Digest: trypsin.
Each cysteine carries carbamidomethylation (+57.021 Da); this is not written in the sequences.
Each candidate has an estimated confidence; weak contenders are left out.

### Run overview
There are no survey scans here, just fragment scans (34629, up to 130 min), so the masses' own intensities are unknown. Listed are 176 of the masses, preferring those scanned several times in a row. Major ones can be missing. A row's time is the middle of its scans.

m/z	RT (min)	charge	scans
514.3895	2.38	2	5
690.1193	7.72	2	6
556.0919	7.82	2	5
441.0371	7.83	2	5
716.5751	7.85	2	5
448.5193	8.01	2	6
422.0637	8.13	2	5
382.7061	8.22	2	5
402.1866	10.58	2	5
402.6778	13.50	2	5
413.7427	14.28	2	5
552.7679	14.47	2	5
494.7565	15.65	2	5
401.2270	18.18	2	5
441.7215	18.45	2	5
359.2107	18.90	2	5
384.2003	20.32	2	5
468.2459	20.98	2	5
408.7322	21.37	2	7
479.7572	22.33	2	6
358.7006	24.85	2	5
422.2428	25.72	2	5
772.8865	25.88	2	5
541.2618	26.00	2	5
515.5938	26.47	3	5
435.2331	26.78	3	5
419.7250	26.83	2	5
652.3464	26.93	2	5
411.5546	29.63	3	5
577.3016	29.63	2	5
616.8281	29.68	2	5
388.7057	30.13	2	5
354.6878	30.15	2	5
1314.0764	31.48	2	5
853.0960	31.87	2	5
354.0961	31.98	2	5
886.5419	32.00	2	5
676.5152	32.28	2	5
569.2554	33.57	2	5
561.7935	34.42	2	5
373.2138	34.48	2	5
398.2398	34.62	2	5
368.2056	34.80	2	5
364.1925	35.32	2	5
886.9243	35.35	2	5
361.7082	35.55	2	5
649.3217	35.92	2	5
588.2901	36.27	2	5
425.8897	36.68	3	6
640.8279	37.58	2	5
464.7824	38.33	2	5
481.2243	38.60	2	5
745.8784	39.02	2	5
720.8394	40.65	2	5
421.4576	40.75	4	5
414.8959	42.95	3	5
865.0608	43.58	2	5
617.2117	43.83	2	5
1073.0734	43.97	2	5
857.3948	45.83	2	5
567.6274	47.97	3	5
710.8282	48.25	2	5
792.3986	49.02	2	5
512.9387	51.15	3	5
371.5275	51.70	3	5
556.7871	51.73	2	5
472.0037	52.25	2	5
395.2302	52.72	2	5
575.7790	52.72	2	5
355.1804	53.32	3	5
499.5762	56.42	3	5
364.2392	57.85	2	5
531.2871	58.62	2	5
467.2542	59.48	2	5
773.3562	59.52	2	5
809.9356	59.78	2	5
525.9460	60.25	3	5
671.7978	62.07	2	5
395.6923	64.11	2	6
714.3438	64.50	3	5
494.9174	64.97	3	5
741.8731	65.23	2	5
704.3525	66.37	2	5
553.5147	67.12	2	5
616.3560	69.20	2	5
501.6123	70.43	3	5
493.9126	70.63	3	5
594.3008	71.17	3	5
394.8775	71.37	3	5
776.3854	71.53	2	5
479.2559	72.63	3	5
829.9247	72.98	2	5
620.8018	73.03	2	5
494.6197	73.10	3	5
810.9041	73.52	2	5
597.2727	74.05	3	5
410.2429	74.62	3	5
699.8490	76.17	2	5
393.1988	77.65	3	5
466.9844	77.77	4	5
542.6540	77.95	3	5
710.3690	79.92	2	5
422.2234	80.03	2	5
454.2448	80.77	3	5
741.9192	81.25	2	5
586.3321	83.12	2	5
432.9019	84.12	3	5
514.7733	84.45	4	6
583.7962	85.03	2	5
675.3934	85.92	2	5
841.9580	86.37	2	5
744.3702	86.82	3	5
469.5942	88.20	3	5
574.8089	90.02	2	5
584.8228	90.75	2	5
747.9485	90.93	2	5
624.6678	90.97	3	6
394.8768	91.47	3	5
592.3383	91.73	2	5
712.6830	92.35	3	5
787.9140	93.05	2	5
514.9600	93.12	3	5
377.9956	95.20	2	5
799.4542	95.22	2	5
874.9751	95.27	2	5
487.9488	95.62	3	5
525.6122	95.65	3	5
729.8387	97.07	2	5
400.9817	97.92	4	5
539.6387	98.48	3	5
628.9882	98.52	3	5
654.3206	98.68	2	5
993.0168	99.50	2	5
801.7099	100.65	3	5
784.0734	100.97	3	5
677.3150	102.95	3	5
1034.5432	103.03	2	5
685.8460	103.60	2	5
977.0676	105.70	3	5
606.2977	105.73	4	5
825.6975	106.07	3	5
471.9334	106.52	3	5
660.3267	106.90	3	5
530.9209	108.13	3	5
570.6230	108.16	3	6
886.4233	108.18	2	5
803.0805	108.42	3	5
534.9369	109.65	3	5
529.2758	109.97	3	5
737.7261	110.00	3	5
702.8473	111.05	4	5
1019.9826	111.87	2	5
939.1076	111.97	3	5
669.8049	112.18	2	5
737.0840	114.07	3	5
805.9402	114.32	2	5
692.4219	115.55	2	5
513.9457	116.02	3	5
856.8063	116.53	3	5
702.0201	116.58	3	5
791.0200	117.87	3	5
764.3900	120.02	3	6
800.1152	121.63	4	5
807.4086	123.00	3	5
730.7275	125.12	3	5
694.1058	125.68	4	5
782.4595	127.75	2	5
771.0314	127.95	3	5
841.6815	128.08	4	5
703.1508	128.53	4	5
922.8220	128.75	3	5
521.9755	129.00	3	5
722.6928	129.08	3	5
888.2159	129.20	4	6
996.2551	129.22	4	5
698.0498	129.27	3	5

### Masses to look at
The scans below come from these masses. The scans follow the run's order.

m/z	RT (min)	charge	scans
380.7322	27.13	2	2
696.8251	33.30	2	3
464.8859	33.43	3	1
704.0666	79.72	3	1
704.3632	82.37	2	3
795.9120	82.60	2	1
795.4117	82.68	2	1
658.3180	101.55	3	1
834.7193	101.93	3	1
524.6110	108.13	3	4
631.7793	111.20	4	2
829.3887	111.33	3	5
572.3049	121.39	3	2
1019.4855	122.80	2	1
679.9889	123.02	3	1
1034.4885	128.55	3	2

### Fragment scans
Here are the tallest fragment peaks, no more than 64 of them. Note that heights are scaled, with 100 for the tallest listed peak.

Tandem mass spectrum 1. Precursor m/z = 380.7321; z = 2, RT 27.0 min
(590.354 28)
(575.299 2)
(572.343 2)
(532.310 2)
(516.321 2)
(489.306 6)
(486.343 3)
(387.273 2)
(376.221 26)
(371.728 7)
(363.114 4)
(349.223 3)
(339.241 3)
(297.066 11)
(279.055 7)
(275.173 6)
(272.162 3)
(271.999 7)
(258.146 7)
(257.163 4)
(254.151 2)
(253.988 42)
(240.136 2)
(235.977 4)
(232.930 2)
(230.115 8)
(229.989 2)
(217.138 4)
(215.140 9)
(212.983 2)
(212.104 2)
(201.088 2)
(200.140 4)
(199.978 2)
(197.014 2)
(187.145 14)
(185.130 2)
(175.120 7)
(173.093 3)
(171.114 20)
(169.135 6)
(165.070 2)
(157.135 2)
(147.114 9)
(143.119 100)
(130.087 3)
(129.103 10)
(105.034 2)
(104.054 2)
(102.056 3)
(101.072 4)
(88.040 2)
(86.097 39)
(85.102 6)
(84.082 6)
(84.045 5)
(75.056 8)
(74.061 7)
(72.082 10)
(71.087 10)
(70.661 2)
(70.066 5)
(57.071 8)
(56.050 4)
Peak annotations: 143.119: a2, 86.097: imm L/I, 590.354: y5, 376.221: y3, 171.114: b2, 187.145: int IT-CO, 129.103: y1-H2O, 215.140: int IT, 147.114: y1, 230.115: int TQ, 74.061: imm T, 258.146: y2-NH3, 371.728: p-H2O^2, 489.306: y4, 84.082: imm K-NH3, 275.173: y2, 84.045: imm Q-NH3, 257.163: y2-H2O, 101.072: imm Q, 130.087: y1-NH3, 272.162: b3, 254.151: b3-H2O, 572.343: y5-H2O, 212.104: int TQ-H2O
Likeliest peptide: GITITQK, almost certain

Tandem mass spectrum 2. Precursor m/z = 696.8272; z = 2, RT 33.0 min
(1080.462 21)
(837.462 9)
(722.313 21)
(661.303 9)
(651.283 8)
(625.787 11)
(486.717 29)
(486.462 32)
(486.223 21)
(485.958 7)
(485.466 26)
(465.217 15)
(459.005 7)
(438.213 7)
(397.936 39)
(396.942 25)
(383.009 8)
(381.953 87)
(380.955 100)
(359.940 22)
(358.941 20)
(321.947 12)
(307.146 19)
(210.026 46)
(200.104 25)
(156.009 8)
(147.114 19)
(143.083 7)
Peak annotations: 200.104: b3, 1080.462: y10, 722.313: y7, 307.146: y2, 147.114: y1, 465.217: y4, 625.787: y12^2, 661.303: y13^2, 651.283: y6, 143.083: b2
Likeliest peptide: AAGLDDKAADASCK, almost certain

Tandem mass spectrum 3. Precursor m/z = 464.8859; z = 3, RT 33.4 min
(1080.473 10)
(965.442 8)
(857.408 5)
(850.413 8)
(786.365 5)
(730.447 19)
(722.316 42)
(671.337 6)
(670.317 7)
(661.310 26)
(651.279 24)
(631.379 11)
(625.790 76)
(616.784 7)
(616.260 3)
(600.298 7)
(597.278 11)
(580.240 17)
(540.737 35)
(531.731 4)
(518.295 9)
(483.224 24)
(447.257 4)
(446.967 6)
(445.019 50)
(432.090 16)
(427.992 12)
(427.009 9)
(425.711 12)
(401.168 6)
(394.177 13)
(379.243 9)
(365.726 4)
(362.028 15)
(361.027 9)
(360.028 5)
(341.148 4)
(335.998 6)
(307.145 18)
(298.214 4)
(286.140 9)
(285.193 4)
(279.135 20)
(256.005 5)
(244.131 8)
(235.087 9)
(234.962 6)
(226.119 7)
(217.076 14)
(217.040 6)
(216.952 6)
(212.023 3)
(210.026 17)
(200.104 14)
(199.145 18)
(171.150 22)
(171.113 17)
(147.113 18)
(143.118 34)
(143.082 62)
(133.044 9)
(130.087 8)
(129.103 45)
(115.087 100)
Same neutral mass as scan 2, in a different charge state and at about the same time. Shared peaks include that scan's b3, y1, y2, y6, y7, y10, y12^2 and y13^2.
Peak annotations: 115.087: a2, 625.790: y12^2, 143.082: b2, 129.103: y1-H2O, 722.316: y7, 540.737: y10^2, 143.118: int GL-CO, 661.310: y13^2, 651.279: y6, 483.224: y9^2, 307.145: y2, 147.113: y1, 171.113: int GL, 580.240: y5, 200.104: b3, 394.177: y3, 425.711: y8^2, 597.278: y11^2, 1080.473: y10, 133.044: imm C(cam), 286.140: int GLD, 130.087: y1-NH3, 244.131: int DK, 850.413: y8, 965.442: y9, 616.784: y12-H2O^2, 671.337: b7, 401.168: int GLDD, 531.731: y10-H2O^2
Likeliest peptide: AAGLDDKAADASCK, almost certain

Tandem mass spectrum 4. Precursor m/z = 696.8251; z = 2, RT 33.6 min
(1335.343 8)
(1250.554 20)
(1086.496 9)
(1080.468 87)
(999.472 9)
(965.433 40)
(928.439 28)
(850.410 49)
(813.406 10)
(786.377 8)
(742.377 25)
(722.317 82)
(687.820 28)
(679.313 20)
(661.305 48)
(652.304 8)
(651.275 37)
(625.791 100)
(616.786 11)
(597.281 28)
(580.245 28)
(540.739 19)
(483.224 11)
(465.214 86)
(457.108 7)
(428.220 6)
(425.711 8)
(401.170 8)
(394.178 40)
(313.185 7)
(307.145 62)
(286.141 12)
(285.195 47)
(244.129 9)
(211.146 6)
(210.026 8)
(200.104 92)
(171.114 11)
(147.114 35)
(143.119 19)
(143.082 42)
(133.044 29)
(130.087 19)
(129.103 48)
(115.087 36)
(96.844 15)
Same neutral mass as scan 3, in a different charge state and at about the same time. Recurring here: scan 3's y8^2, y9, y9^2, y10, y10^2, y11^2, y12^2 and y13^2.
Peak annotations: 625.791: y12^2, 200.104: b3, 1080.468: y10, 465.214: y4, 722.317: y7, 307.145: y2, 850.410: y8, 661.305: y13^2, 129.103: y1-H2O, 285.195: a4, 143.082: b2, 965.433: y9, 394.178: y3, 651.275: y6, 115.087: a2, 147.114: y1, 133.044: imm C(cam), 928.439: b10, 580.245: y5, 687.820: p-H2O^2, 597.281: y11^2, 742.377: b8, 1250.554: y12, 540.739: y10^2, 143.119: int GL-CO, 130.087: y1-NH3, 286.141: int GLD, 483.224: y9^2, 616.786: y12-H2O^2, 171.114: int GL, 813.406: b9, 1086.496: b12, 244.129: int DK, 999.472: b11, 652.304: y13-H2O^2, 401.170: int GLDD, 425.711: y8^2, 313.185: b4, 428.220: b5
Likeliest peptide: AAGLDDKAADASCK, almost certain

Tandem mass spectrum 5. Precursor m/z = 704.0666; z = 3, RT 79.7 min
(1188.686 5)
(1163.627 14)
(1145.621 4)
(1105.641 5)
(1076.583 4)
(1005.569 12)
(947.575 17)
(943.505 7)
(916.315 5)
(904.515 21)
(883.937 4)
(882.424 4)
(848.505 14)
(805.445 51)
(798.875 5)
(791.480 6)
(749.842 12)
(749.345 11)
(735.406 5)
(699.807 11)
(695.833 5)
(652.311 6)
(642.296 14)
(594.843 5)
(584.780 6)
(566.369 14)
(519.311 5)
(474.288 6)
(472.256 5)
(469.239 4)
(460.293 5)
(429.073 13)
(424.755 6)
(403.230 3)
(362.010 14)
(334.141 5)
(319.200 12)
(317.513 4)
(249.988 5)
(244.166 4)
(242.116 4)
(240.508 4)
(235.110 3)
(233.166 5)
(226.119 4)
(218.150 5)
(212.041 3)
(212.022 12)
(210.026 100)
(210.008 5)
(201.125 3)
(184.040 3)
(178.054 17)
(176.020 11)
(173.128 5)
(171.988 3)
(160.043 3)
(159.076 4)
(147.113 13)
Peak annotations: 805.445: y8, 904.515: y9, 947.575: b9, 566.369: b5, 1163.627: y12, 848.505: b8, 147.113: y1, 1005.569: y10, 319.200: y3, 791.480: b7, 474.288: b9^2, 424.755: b8^2, 1188.686: b12-H2O, 519.311: y5, 218.150: y2, 594.843: b12-H2O^2, 1105.641: b11, 226.119: int PQ, 159.076: int SA, 1145.621: y12-H2O, 469.239: int PQGVS, 1076.583: y11, 201.125: y2-NH3, 403.230: y8^2
Likeliest peptide: KPVQLPQGVSATVTGQTVTAK, almost certain

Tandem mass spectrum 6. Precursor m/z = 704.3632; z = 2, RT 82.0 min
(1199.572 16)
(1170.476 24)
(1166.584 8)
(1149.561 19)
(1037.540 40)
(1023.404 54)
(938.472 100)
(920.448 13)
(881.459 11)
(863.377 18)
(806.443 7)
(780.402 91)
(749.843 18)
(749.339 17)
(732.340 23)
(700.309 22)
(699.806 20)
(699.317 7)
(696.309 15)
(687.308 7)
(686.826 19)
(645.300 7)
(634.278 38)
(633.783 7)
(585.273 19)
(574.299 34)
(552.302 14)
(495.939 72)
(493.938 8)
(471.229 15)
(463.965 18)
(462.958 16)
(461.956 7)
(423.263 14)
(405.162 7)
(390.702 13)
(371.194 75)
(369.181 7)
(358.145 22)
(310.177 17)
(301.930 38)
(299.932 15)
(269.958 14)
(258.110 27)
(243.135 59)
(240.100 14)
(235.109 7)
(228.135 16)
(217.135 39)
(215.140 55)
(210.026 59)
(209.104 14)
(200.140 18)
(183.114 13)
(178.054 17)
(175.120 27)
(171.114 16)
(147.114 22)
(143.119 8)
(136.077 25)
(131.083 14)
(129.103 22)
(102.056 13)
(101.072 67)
Peak annotations: 938.472: y8, 780.402: y6, 371.194: b3, 101.072: imm Q, 243.135: b2, 215.140: a2, 1037.540: y9, 574.299: y10-H2O^2, 136.077: imm Y, 147.114: y1, 129.103: y1-H2O, 358.145: int PME, 310.177: y2, 471.229: int PMEL, 423.263: y3, 552.302: y4, 390.702: y6^2, 102.056: imm E
Likeliest peptide: IEQVGTPMELYK, almost certain
Likely interfering peptide: AAPFCMSYYGSR [z=2] - 175.120: y1, 645.300: y5, 732.340: y6, 863.377: y7, 1023.404: y8, 1170.476: y9

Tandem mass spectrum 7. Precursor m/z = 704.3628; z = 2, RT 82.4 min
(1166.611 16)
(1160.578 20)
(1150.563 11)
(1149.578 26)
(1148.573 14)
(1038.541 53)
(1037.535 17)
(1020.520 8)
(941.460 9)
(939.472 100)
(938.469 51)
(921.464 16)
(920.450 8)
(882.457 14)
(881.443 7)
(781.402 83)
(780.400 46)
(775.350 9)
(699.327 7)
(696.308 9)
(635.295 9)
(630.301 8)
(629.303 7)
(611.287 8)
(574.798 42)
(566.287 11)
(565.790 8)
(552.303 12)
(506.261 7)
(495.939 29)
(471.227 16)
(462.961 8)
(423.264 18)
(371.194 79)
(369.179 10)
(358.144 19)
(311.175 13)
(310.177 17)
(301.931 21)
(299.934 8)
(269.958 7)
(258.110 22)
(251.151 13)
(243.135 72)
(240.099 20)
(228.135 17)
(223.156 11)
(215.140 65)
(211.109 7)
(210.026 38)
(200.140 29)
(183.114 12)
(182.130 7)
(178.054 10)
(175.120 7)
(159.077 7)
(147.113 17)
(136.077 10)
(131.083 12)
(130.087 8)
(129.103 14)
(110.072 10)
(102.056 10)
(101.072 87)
Same precursor as scan 6 and at about the same time. Recurring here: scan 6's b3, y1, y2, y3, y4, y6, y8 and y9.
Peak annotations: 101.072: imm Q, 371.194: b3, 243.135: b2, 215.140: a2, 938.469: y8, 780.400: y6, 358.144: int PME, 423.264: y3, 1037.535: y9, 147.113: y1, 310.177: y2, 471.227: int PMEL, 1148.573: y10-NH3, 129.103: y1-H2O, 552.303: y4, 136.077: imm Y, 102.056: imm E, 920.450: y8-H2O, 130.087: y1-NH3, 1020.520: y9-NH3, 881.443: y7
Likeliest peptide: IEQVGTPMELYK, almost certain

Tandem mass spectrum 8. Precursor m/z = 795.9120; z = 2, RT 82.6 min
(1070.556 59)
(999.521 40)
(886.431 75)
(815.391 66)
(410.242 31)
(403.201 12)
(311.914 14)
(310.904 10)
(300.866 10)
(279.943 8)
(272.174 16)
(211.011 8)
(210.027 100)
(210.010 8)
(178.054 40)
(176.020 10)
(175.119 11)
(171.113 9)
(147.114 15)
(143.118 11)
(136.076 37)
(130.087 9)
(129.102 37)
Peak annotations: 886.431: y8, 815.391: y7, 1070.556: y10, 999.521: y9, 136.076: imm Y, 272.174: y2, 403.201: b4-H2O, 175.119: y1, 143.118: a2, 171.113: b2
Likeliest peptide: GLYSVAIAPETSEPR with an M+1 precursor, almost certain

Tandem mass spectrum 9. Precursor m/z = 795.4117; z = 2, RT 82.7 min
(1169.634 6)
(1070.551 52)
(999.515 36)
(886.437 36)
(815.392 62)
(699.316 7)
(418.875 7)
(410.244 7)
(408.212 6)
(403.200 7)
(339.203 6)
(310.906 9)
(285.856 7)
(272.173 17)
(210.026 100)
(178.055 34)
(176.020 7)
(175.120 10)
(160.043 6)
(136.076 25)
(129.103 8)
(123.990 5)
Peak annotations: 815.392: y7, 1070.551: y10, 886.437: y8, 999.515: y9, 136.076: imm Y, 272.173: y2, 175.120: y1, 403.200: b4-H2O
Likeliest peptide: GLYSVAIAPETSEPR, almost certain

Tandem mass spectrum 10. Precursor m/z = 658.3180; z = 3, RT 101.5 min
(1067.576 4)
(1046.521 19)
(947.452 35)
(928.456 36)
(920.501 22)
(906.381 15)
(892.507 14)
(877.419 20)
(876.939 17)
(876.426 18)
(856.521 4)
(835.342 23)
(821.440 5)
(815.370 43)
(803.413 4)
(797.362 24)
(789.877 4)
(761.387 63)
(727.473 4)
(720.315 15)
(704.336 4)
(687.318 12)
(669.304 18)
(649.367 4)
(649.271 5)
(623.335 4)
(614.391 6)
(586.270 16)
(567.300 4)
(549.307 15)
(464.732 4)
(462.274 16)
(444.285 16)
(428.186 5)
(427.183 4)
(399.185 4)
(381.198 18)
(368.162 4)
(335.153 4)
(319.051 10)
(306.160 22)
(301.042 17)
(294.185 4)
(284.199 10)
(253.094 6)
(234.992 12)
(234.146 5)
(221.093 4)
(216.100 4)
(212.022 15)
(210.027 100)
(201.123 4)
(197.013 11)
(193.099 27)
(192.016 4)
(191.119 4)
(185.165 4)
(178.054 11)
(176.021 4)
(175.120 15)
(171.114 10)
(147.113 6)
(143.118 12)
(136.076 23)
Peak annotations: 193.099: a2, 835.342: y7, 136.076: imm Y, 920.501: b8, 306.160: y2, 876.939: y15^2, 906.381: y8, 720.315: y6, 175.120: y1, 892.507: a8, 649.271: y5, 821.440: b7, 221.093: b2, 623.335: b5, 1067.576: b9, 803.413: b7-H2O, 368.162: b3
Likeliest peptide: GYFVRPTVFADANNDMR, almost certain
Likely interfering peptide: DHYGLTQIVADPDSPAFK [z=3] - 147.113: y1, 253.094: b2, 294.185: y2, 462.274: y4, 549.307: y5, 586.270: b5, 687.318: b6, 761.387: y7, 815.370: b7, 928.456: b8, 947.452: y9, 1046.521: y10

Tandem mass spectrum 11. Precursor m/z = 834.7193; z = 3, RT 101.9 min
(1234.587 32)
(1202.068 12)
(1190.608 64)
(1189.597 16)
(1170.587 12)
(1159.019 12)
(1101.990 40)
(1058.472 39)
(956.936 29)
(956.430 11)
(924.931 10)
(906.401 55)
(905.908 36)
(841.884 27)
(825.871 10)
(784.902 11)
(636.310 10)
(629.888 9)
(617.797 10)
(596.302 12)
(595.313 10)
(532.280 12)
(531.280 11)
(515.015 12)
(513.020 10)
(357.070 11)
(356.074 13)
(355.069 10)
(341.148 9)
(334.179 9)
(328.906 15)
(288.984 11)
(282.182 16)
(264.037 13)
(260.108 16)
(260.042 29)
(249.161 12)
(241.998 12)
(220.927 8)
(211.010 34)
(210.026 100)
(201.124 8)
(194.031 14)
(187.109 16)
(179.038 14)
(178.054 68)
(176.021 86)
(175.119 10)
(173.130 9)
Peak annotations: 1101.990: y20^2, 1058.472: y19^2, 905.908: y16^2, 1234.587: y10, 841.884: y14^2, 282.182: b3-H2O, 187.109: b2, 1170.587: y10-CH4SO, 532.280: y4, 1202.068: y22^2, 956.430: y17^2, 175.119: y1, 617.797: y10^2
Likeliest peptide: VSLSGFTGAFDGEPM(ox)KQSDLEDR, highly likely

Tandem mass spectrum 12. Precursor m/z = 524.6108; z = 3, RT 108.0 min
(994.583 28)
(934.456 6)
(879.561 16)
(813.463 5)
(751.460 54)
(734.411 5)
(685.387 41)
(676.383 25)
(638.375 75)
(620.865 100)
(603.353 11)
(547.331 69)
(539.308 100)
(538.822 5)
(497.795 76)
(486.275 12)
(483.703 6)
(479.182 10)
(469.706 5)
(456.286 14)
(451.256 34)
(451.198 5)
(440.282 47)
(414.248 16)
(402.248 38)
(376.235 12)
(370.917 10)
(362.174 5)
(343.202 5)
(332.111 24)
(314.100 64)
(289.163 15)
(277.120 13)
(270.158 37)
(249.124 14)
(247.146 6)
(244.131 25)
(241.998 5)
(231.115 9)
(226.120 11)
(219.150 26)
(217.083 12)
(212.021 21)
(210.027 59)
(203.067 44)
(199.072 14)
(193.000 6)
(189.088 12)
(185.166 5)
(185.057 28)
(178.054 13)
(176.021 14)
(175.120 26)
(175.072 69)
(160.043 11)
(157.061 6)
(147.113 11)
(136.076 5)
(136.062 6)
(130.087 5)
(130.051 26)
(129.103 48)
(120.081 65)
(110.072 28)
Peak annotations: 620.865: y10^2, 539.308: y4, 497.795: y8^2, 638.375: y5, 547.331: y9^2, 175.072: a2, 120.081: imm F, 314.100: b3-H2O, 751.460: y6, 440.282: y7^2, 203.067: b2, 685.387: y11^2, 402.248: y3, 270.158: y4^2, 110.072: imm H, 185.057: b2-H2O, 994.583: y8, 175.120: y1, 219.150: int FV-CO, 676.383: y11-H2O^2, 244.131: int DK, 332.111: b3, 414.248: y10^3, 879.561: y7, 289.163: y2, 249.124: int EF-CO, 456.286: int VDKL, 199.072: int SE-H2O, 277.120: int EF, 217.083: int SE, 376.235: y6^2, 189.088: int SE-CO, 479.182: b4, 247.146: int FV, 934.456: b8, 362.174: int FVD, 538.822: y9-NH3^2, 343.202: int VDK
Likeliest peptide: DSEFVDKLVHINR, almost certain

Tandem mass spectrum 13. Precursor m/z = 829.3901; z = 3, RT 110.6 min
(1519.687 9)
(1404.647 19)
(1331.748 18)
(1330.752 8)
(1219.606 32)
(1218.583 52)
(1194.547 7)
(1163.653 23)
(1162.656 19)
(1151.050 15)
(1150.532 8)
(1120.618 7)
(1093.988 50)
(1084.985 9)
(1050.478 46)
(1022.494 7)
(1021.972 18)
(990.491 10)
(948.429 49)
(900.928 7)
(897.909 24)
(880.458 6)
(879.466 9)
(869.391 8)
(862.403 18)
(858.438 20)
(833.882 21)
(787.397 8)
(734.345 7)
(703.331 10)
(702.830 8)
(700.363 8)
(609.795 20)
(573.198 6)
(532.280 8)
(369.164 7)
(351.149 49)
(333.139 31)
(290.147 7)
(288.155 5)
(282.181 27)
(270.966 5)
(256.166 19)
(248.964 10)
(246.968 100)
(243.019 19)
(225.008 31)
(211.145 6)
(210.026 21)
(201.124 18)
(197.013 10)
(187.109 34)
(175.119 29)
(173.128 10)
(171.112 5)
Compared with scan 11, the neutral mass is about 15.99 Da lighter. The peaks in common include scan 11's b2, y1 and y4. Shifted by that mass, divided by the ion's charge: scan 11's y10 to 1218.583, y10^2 to 609.795, y14^2 to 833.882, y16^2 to 897.909, y17^2 to 948.429.
Peak annotations: 1218.583: y10, 1093.988: y20^2, 948.429: y17^2, 1050.478: y19^2, 187.109: b2, 175.119: y1, 282.181: b3-H2O, 897.909: y16^2, 833.882: y14^2, 609.795: y10^2, 1404.647: y12, 201.124: int SL, 1021.972: y18^2, 862.403: y7, 173.128: int SL-CO, 990.491: y8, 703.331: y12^2+i, 1084.985: y20-H2O^2, 1519.687: y13, 869.391: y15^2, 532.280: y4, 1150.532: y21^2, 702.830: y12^2, 290.147: y2, 734.345: y6, 288.155: int SLS
Likeliest peptide: VSLSGFTGAFDGEPMKQSDLEDR, almost certain

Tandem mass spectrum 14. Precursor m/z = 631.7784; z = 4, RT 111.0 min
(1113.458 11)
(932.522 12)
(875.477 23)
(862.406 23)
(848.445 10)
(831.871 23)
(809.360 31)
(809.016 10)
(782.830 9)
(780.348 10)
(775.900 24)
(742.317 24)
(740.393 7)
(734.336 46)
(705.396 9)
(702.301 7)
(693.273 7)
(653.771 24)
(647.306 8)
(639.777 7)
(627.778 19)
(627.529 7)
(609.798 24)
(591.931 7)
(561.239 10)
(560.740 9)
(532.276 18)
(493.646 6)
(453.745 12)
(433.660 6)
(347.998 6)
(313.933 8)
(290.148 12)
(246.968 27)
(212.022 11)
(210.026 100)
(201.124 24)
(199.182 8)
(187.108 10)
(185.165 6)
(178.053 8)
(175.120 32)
Peak annotations: 734.336: y6, 175.120: y1, 609.798: y10^2, 742.317: y20^3, 831.871: b16^2, 862.406: y7, 627.778: p-NH3^4+i, 532.276: y4, 290.148: y2, 187.108: b2, 809.016: y22^3, 647.306: y5, 627.529: p-NH3^4
Likeliest peptide: VSLSGFTGAFDGEPMKQSDLEDR, carrying a calcium ion in place of two protons (+37.947 Da) at an undetermined site, about even

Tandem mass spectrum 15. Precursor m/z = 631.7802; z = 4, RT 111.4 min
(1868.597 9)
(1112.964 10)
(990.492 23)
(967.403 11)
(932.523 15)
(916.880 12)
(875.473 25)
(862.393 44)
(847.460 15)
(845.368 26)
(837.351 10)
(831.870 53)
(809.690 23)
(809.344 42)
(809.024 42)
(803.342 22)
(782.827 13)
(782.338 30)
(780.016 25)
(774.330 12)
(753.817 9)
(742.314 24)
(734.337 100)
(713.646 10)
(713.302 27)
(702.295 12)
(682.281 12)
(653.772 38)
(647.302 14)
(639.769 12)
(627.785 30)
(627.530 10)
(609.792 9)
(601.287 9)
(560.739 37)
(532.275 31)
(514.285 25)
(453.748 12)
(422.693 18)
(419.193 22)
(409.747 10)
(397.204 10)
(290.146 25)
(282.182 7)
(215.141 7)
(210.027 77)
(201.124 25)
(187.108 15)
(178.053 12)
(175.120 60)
Compared with scan 13, the neutral mass is about 37.94 Da heavier. Shared peaks include scan 13's b2, y1, y2, y4, y6, y7, y8 and y10^2. Shifted by that mass, divided by the ion's charge: that scan's y16^2 to 916.880, y17^2 to 967.403, y20^2 to 1112.964.
Peak annotations: 734.337: y6, 175.120: y1, 831.870: b16^2, 862.393: y7, 809.024: y22^3, 532.275: y4, 713.302: y19^3, 845.368: y7-NH3, 201.124: int SL, 780.016: y21^3, 290.146: y2, 742.314: y20^3, 990.492: y8, 419.193: y3, 422.693: y7-H2O^2, 187.108: b2, 647.302: y5, 916.880: y16^2, 967.403: y17^2, 627.530: p-NH3^4, 1112.964: y20^2, 601.287: y10-NH3^2, 609.792: y10^2, 282.182: b3-H2O
Likeliest peptide: VSLSGFTGAFDGEPMKQSDLEDR with a calcium ion in place of two protons (+37.947 Da); the site is not settled, highly likely

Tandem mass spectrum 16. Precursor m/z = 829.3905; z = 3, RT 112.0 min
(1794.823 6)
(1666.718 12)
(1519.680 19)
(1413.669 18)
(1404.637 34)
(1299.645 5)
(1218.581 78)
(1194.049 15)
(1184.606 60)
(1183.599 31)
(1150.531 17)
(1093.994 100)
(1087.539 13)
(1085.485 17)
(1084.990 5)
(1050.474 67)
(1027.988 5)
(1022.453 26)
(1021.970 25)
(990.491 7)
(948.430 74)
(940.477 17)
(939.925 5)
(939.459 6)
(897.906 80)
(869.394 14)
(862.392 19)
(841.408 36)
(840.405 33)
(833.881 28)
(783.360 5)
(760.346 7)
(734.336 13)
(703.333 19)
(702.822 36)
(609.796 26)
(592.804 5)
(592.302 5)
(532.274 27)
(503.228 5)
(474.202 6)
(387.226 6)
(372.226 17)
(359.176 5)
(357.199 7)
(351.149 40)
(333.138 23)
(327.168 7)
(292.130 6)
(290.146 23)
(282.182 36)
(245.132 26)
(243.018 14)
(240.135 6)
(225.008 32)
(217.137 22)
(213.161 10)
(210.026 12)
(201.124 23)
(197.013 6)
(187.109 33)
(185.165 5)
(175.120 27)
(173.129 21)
Same precursor as scan 13. Shared peaks include that scan's y14^2, y15^2, y16^2, y17^2, y18^2, y19^2, y20^2 and y21^2.
Peak annotations: 1093.994: y20^2, 897.906: y16^2, 1218.581: y10, 948.430: y17^2, 1050.474: y19^2, 702.822: y12^2, 282.182: b3-H2O, 1404.637: y12, 187.109: b2, 833.881: y14^2, 532.274: y4, 175.120: y1, 609.796: y10^2, 1021.970: y18^2, 201.124: int SL, 290.146: y2, 173.129: int SL-CO, 1519.680: y13, 862.392: y7, 1150.531: y21^2, 1085.485: y20-NH3^2, 1194.049: y22^2, 869.394: y15^2, 734.336: y6, 990.491: y8, 760.346: y13^2, 357.199: int PMK, 1794.823: y16, 387.226: b4, 292.130: int SGF, 939.925: y17-NH3^2, 1084.990: y20-H2O^2
Likeliest peptide: VSLSGFTGAFDGEPMKQSDLEDR, almost certain
Likely interfering peptide: IMNDPFVGSLTFCR [z=2] - 245.132: b2, 359.176: b3, 474.202: b4, 840.405: y7, 1183.599: y10

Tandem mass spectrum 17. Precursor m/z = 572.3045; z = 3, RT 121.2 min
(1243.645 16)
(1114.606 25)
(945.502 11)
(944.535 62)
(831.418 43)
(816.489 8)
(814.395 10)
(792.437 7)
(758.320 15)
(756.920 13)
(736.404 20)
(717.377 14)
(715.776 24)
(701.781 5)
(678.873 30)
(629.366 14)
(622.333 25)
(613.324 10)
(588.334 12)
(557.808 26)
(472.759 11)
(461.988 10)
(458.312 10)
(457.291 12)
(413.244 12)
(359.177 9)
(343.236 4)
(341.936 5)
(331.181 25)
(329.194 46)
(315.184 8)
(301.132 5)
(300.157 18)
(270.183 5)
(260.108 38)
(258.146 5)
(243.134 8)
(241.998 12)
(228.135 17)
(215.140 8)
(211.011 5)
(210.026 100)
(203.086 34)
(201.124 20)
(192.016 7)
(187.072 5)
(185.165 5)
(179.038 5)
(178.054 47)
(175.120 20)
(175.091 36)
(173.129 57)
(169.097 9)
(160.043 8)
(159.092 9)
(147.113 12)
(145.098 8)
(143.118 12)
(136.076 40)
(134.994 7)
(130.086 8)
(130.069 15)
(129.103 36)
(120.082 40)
Peak annotations: 329.194: y3, 831.418: y7, 260.108: b3, 175.091: a2, 203.086: b2, 678.873: y12^2, 557.808: y10^2, 622.333: y11^2, 1114.606: y10, 331.181: a4, 175.120: y1, 300.157: int IEG, 228.135: int AGV, 1243.645: y11, 717.377: y6, 756.920: y14^2, 457.291: y4, 588.334: y5, 413.244: int IEGL, 472.759: y8^2, 814.395: y7-NH3, 613.324: y11-H2O^2, 359.177: b4, 792.437: y15^2, 270.183: int GVI
Likeliest peptide: MAGVIEGLLNEMKPGR, almost certain

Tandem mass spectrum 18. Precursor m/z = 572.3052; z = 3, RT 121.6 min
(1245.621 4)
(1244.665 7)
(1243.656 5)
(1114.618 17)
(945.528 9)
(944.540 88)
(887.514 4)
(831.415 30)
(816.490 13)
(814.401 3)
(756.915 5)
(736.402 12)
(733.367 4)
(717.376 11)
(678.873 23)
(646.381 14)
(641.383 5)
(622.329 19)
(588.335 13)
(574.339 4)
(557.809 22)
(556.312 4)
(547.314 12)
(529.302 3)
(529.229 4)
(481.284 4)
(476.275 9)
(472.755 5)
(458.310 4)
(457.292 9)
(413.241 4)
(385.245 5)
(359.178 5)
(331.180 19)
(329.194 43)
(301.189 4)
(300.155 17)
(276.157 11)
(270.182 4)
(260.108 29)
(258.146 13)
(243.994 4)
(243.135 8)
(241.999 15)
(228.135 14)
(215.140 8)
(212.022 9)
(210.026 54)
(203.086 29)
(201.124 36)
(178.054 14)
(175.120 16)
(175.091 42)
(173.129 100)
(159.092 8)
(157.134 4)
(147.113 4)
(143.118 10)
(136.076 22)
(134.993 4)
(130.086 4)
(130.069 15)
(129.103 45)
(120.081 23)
Same precursor as scan 17 and at about the same time. Shared peaks include scan 17's y7, y8^2, y10, y10^2, y11, y11^2, y12^2 and y14^2.
Peak annotations: 329.194: y3, 175.091: a2, 831.415: y7, 260.108: b3, 203.086: b2, 678.873: y12^2, 557.809: y10^2, 622.329: y11^2, 331.180: a4, 1114.618: y10, 300.155: int IEG, 175.120: y1, 228.135: int AGV, 588.335: y5, 717.376: y6, 457.292: y4, 1244.665: y11+i, 1243.656: y11, 472.755: y8^2, 756.915: y14^2, 359.178: b4, 270.182: int GVI, 413.241: int IEGL, 814.401: y7-NH3, 529.302: y9^2
Likeliest peptide: MAGVIEGLLNEMKPGR, almost certain
Likely interfering peptide: TVGAGIVASIKE [z=2] - 201.124: b2, 258.146: b3, 276.157: y2, 476.275: y4, 547.314: y5, 646.381: y6, 816.490: y8

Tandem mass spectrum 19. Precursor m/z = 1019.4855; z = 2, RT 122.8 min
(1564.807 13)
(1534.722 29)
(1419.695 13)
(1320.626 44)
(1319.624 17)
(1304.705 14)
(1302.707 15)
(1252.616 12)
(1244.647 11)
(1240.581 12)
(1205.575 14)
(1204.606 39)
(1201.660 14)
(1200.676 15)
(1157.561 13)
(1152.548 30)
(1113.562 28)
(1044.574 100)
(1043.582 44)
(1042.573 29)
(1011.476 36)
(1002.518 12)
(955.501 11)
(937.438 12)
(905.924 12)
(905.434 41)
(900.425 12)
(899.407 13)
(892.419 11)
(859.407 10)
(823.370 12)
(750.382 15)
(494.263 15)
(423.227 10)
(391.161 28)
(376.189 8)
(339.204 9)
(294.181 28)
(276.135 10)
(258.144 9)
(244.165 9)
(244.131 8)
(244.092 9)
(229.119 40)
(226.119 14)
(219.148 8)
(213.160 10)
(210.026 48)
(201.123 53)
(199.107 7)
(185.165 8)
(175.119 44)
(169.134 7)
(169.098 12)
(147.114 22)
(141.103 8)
Peak annotations: 201.123: a2, 1320.626: y10+i, 229.119: b2, 294.181: y2, 147.114: y1, 1319.624: y10, 494.263: y4, 423.227: y3, 376.189: b3
Likeliest peptide: DIFQDVYEKEFEAEFK with an M+1 precursor, highly likely

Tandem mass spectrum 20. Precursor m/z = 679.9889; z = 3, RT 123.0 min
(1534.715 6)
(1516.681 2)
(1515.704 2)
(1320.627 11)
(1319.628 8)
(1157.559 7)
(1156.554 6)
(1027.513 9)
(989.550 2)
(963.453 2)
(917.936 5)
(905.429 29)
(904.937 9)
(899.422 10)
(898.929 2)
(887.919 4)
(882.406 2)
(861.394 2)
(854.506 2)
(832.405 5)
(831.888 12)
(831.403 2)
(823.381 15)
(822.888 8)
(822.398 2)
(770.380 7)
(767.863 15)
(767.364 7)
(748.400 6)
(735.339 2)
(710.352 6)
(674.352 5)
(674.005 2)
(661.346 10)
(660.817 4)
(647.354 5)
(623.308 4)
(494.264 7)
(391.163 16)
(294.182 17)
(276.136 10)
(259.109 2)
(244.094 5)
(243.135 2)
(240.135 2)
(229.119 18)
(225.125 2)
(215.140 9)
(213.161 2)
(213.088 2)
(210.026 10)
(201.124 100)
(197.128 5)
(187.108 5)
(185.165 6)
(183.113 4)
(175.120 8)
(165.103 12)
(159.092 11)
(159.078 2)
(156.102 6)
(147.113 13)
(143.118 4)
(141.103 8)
Peak annotations: 201.124: a2, 229.119: b2, 294.182: y2, 391.163: int FQD, 767.863: y12^2+i, 147.113: y1, 1320.627: y10+i, 276.136: int FQ, 899.422: y7, 904.937: y14^2, 1027.513: y8, 1319.628: y10, 822.888: y13-NH3^2, 494.264: y4, 1157.559: y9+i, 770.380: y6, 767.364: y12^2, 1156.554: y9, 244.094: int QD, 623.308: y5, 831.403: y13^2, 882.406: y7-NH3, 822.398: y13-H2O^2, 1516.681: y12-NH3, 1515.704: y12-H2O
Likeliest peptide: DIFQDVYEKEFEAEFK with an M+1 precursor, almost certain

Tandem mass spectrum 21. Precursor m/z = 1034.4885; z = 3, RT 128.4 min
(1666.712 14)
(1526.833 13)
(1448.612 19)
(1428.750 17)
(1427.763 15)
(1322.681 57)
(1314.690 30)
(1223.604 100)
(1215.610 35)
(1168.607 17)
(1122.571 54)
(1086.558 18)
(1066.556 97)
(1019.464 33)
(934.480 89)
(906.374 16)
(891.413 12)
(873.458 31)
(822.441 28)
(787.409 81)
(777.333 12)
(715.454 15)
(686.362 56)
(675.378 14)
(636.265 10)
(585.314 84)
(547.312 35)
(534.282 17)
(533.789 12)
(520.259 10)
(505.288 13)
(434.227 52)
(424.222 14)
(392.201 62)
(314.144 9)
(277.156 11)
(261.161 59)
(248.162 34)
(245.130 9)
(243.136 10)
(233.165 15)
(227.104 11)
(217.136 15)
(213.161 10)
Peak annotations: 1223.604: y11, 934.480: y8, 585.314: y5, 787.409: y7, 1322.681: y12, 686.362: y6, 1122.571: y10, 1019.464: b10, 1448.612: b15, 906.374: b9, 1666.712: b17, 777.333: b8, 243.136: int EI, 213.161: int IV
Likeliest peptide: AMVDSMAAEIGDEGAFAIVTSTFTTPNQAR, highly likely

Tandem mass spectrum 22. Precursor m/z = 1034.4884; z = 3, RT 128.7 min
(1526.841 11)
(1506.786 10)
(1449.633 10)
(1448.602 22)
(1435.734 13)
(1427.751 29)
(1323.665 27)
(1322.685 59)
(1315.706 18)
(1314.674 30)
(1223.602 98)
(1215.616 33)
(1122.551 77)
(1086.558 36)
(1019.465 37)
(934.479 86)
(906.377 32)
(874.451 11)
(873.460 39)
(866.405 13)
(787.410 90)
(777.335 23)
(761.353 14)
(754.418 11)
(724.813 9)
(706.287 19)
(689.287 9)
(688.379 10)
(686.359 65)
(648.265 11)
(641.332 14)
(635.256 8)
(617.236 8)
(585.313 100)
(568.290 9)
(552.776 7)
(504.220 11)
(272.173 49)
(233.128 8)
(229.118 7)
Same precursor as scan 21 and at about the same time. Shared peaks include that scan's b15, y5, y6, y7, y8, y10, y11 and y12.
Peak annotations: 585.313: y5, 1223.602: y11, 787.410: y7, 934.479: y8, 1122.551: y10, 686.359: y6, 1322.685: y12, 1019.465: b10, 906.377: b9, 777.335: b8, 1448.602: b15, 706.287: b7, 1435.734: y13, 504.220: b5, 1506.786: y14, 568.290: y5-NH3, 617.236: b6-H2O, 635.256: b6, 552.776: y10-H2O^2
Likeliest peptide: AMVDSMAAEIGDEGAFAIVTSTFTTPNQAR, almost certain

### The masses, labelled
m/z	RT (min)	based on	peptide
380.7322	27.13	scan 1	GITITQK
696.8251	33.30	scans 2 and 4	AAGLDDKAADASCK
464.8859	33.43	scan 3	AAGLDDKAADASCK
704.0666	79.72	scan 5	KPVQLPQGVSATVTGQTVTAK
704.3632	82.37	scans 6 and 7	IEQVGTPMELYK
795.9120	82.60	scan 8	GLYSVAIAPETSEPR with an M+1 precursor
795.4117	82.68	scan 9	GLYSVAIAPETSEPR
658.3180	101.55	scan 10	GYFVRPTVFADANNDMR
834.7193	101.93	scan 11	VSLSGFTGAFDGEPM(ox)KQSDLEDR
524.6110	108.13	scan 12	DSEFVDKLVHINR
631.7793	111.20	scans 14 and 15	VSLSGFTGAFDGEPMKQSDLEDR, carrying a calcium ion in place of two protons (+37.947 Da) at an undetermined site
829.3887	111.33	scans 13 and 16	VSLSGFTGAFDGEPMKQSDLEDR
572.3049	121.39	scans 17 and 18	MAGVIEGLLNEMKPGR
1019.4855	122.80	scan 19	DIFQDVYEKEFEAEFK with an M+1 precursor
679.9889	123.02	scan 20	DIFQDVYEKEFEAEFK with an M+1 precursor
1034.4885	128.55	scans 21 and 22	AMVDSMAAEIGDEGAFAIVTSTFTTPNQAR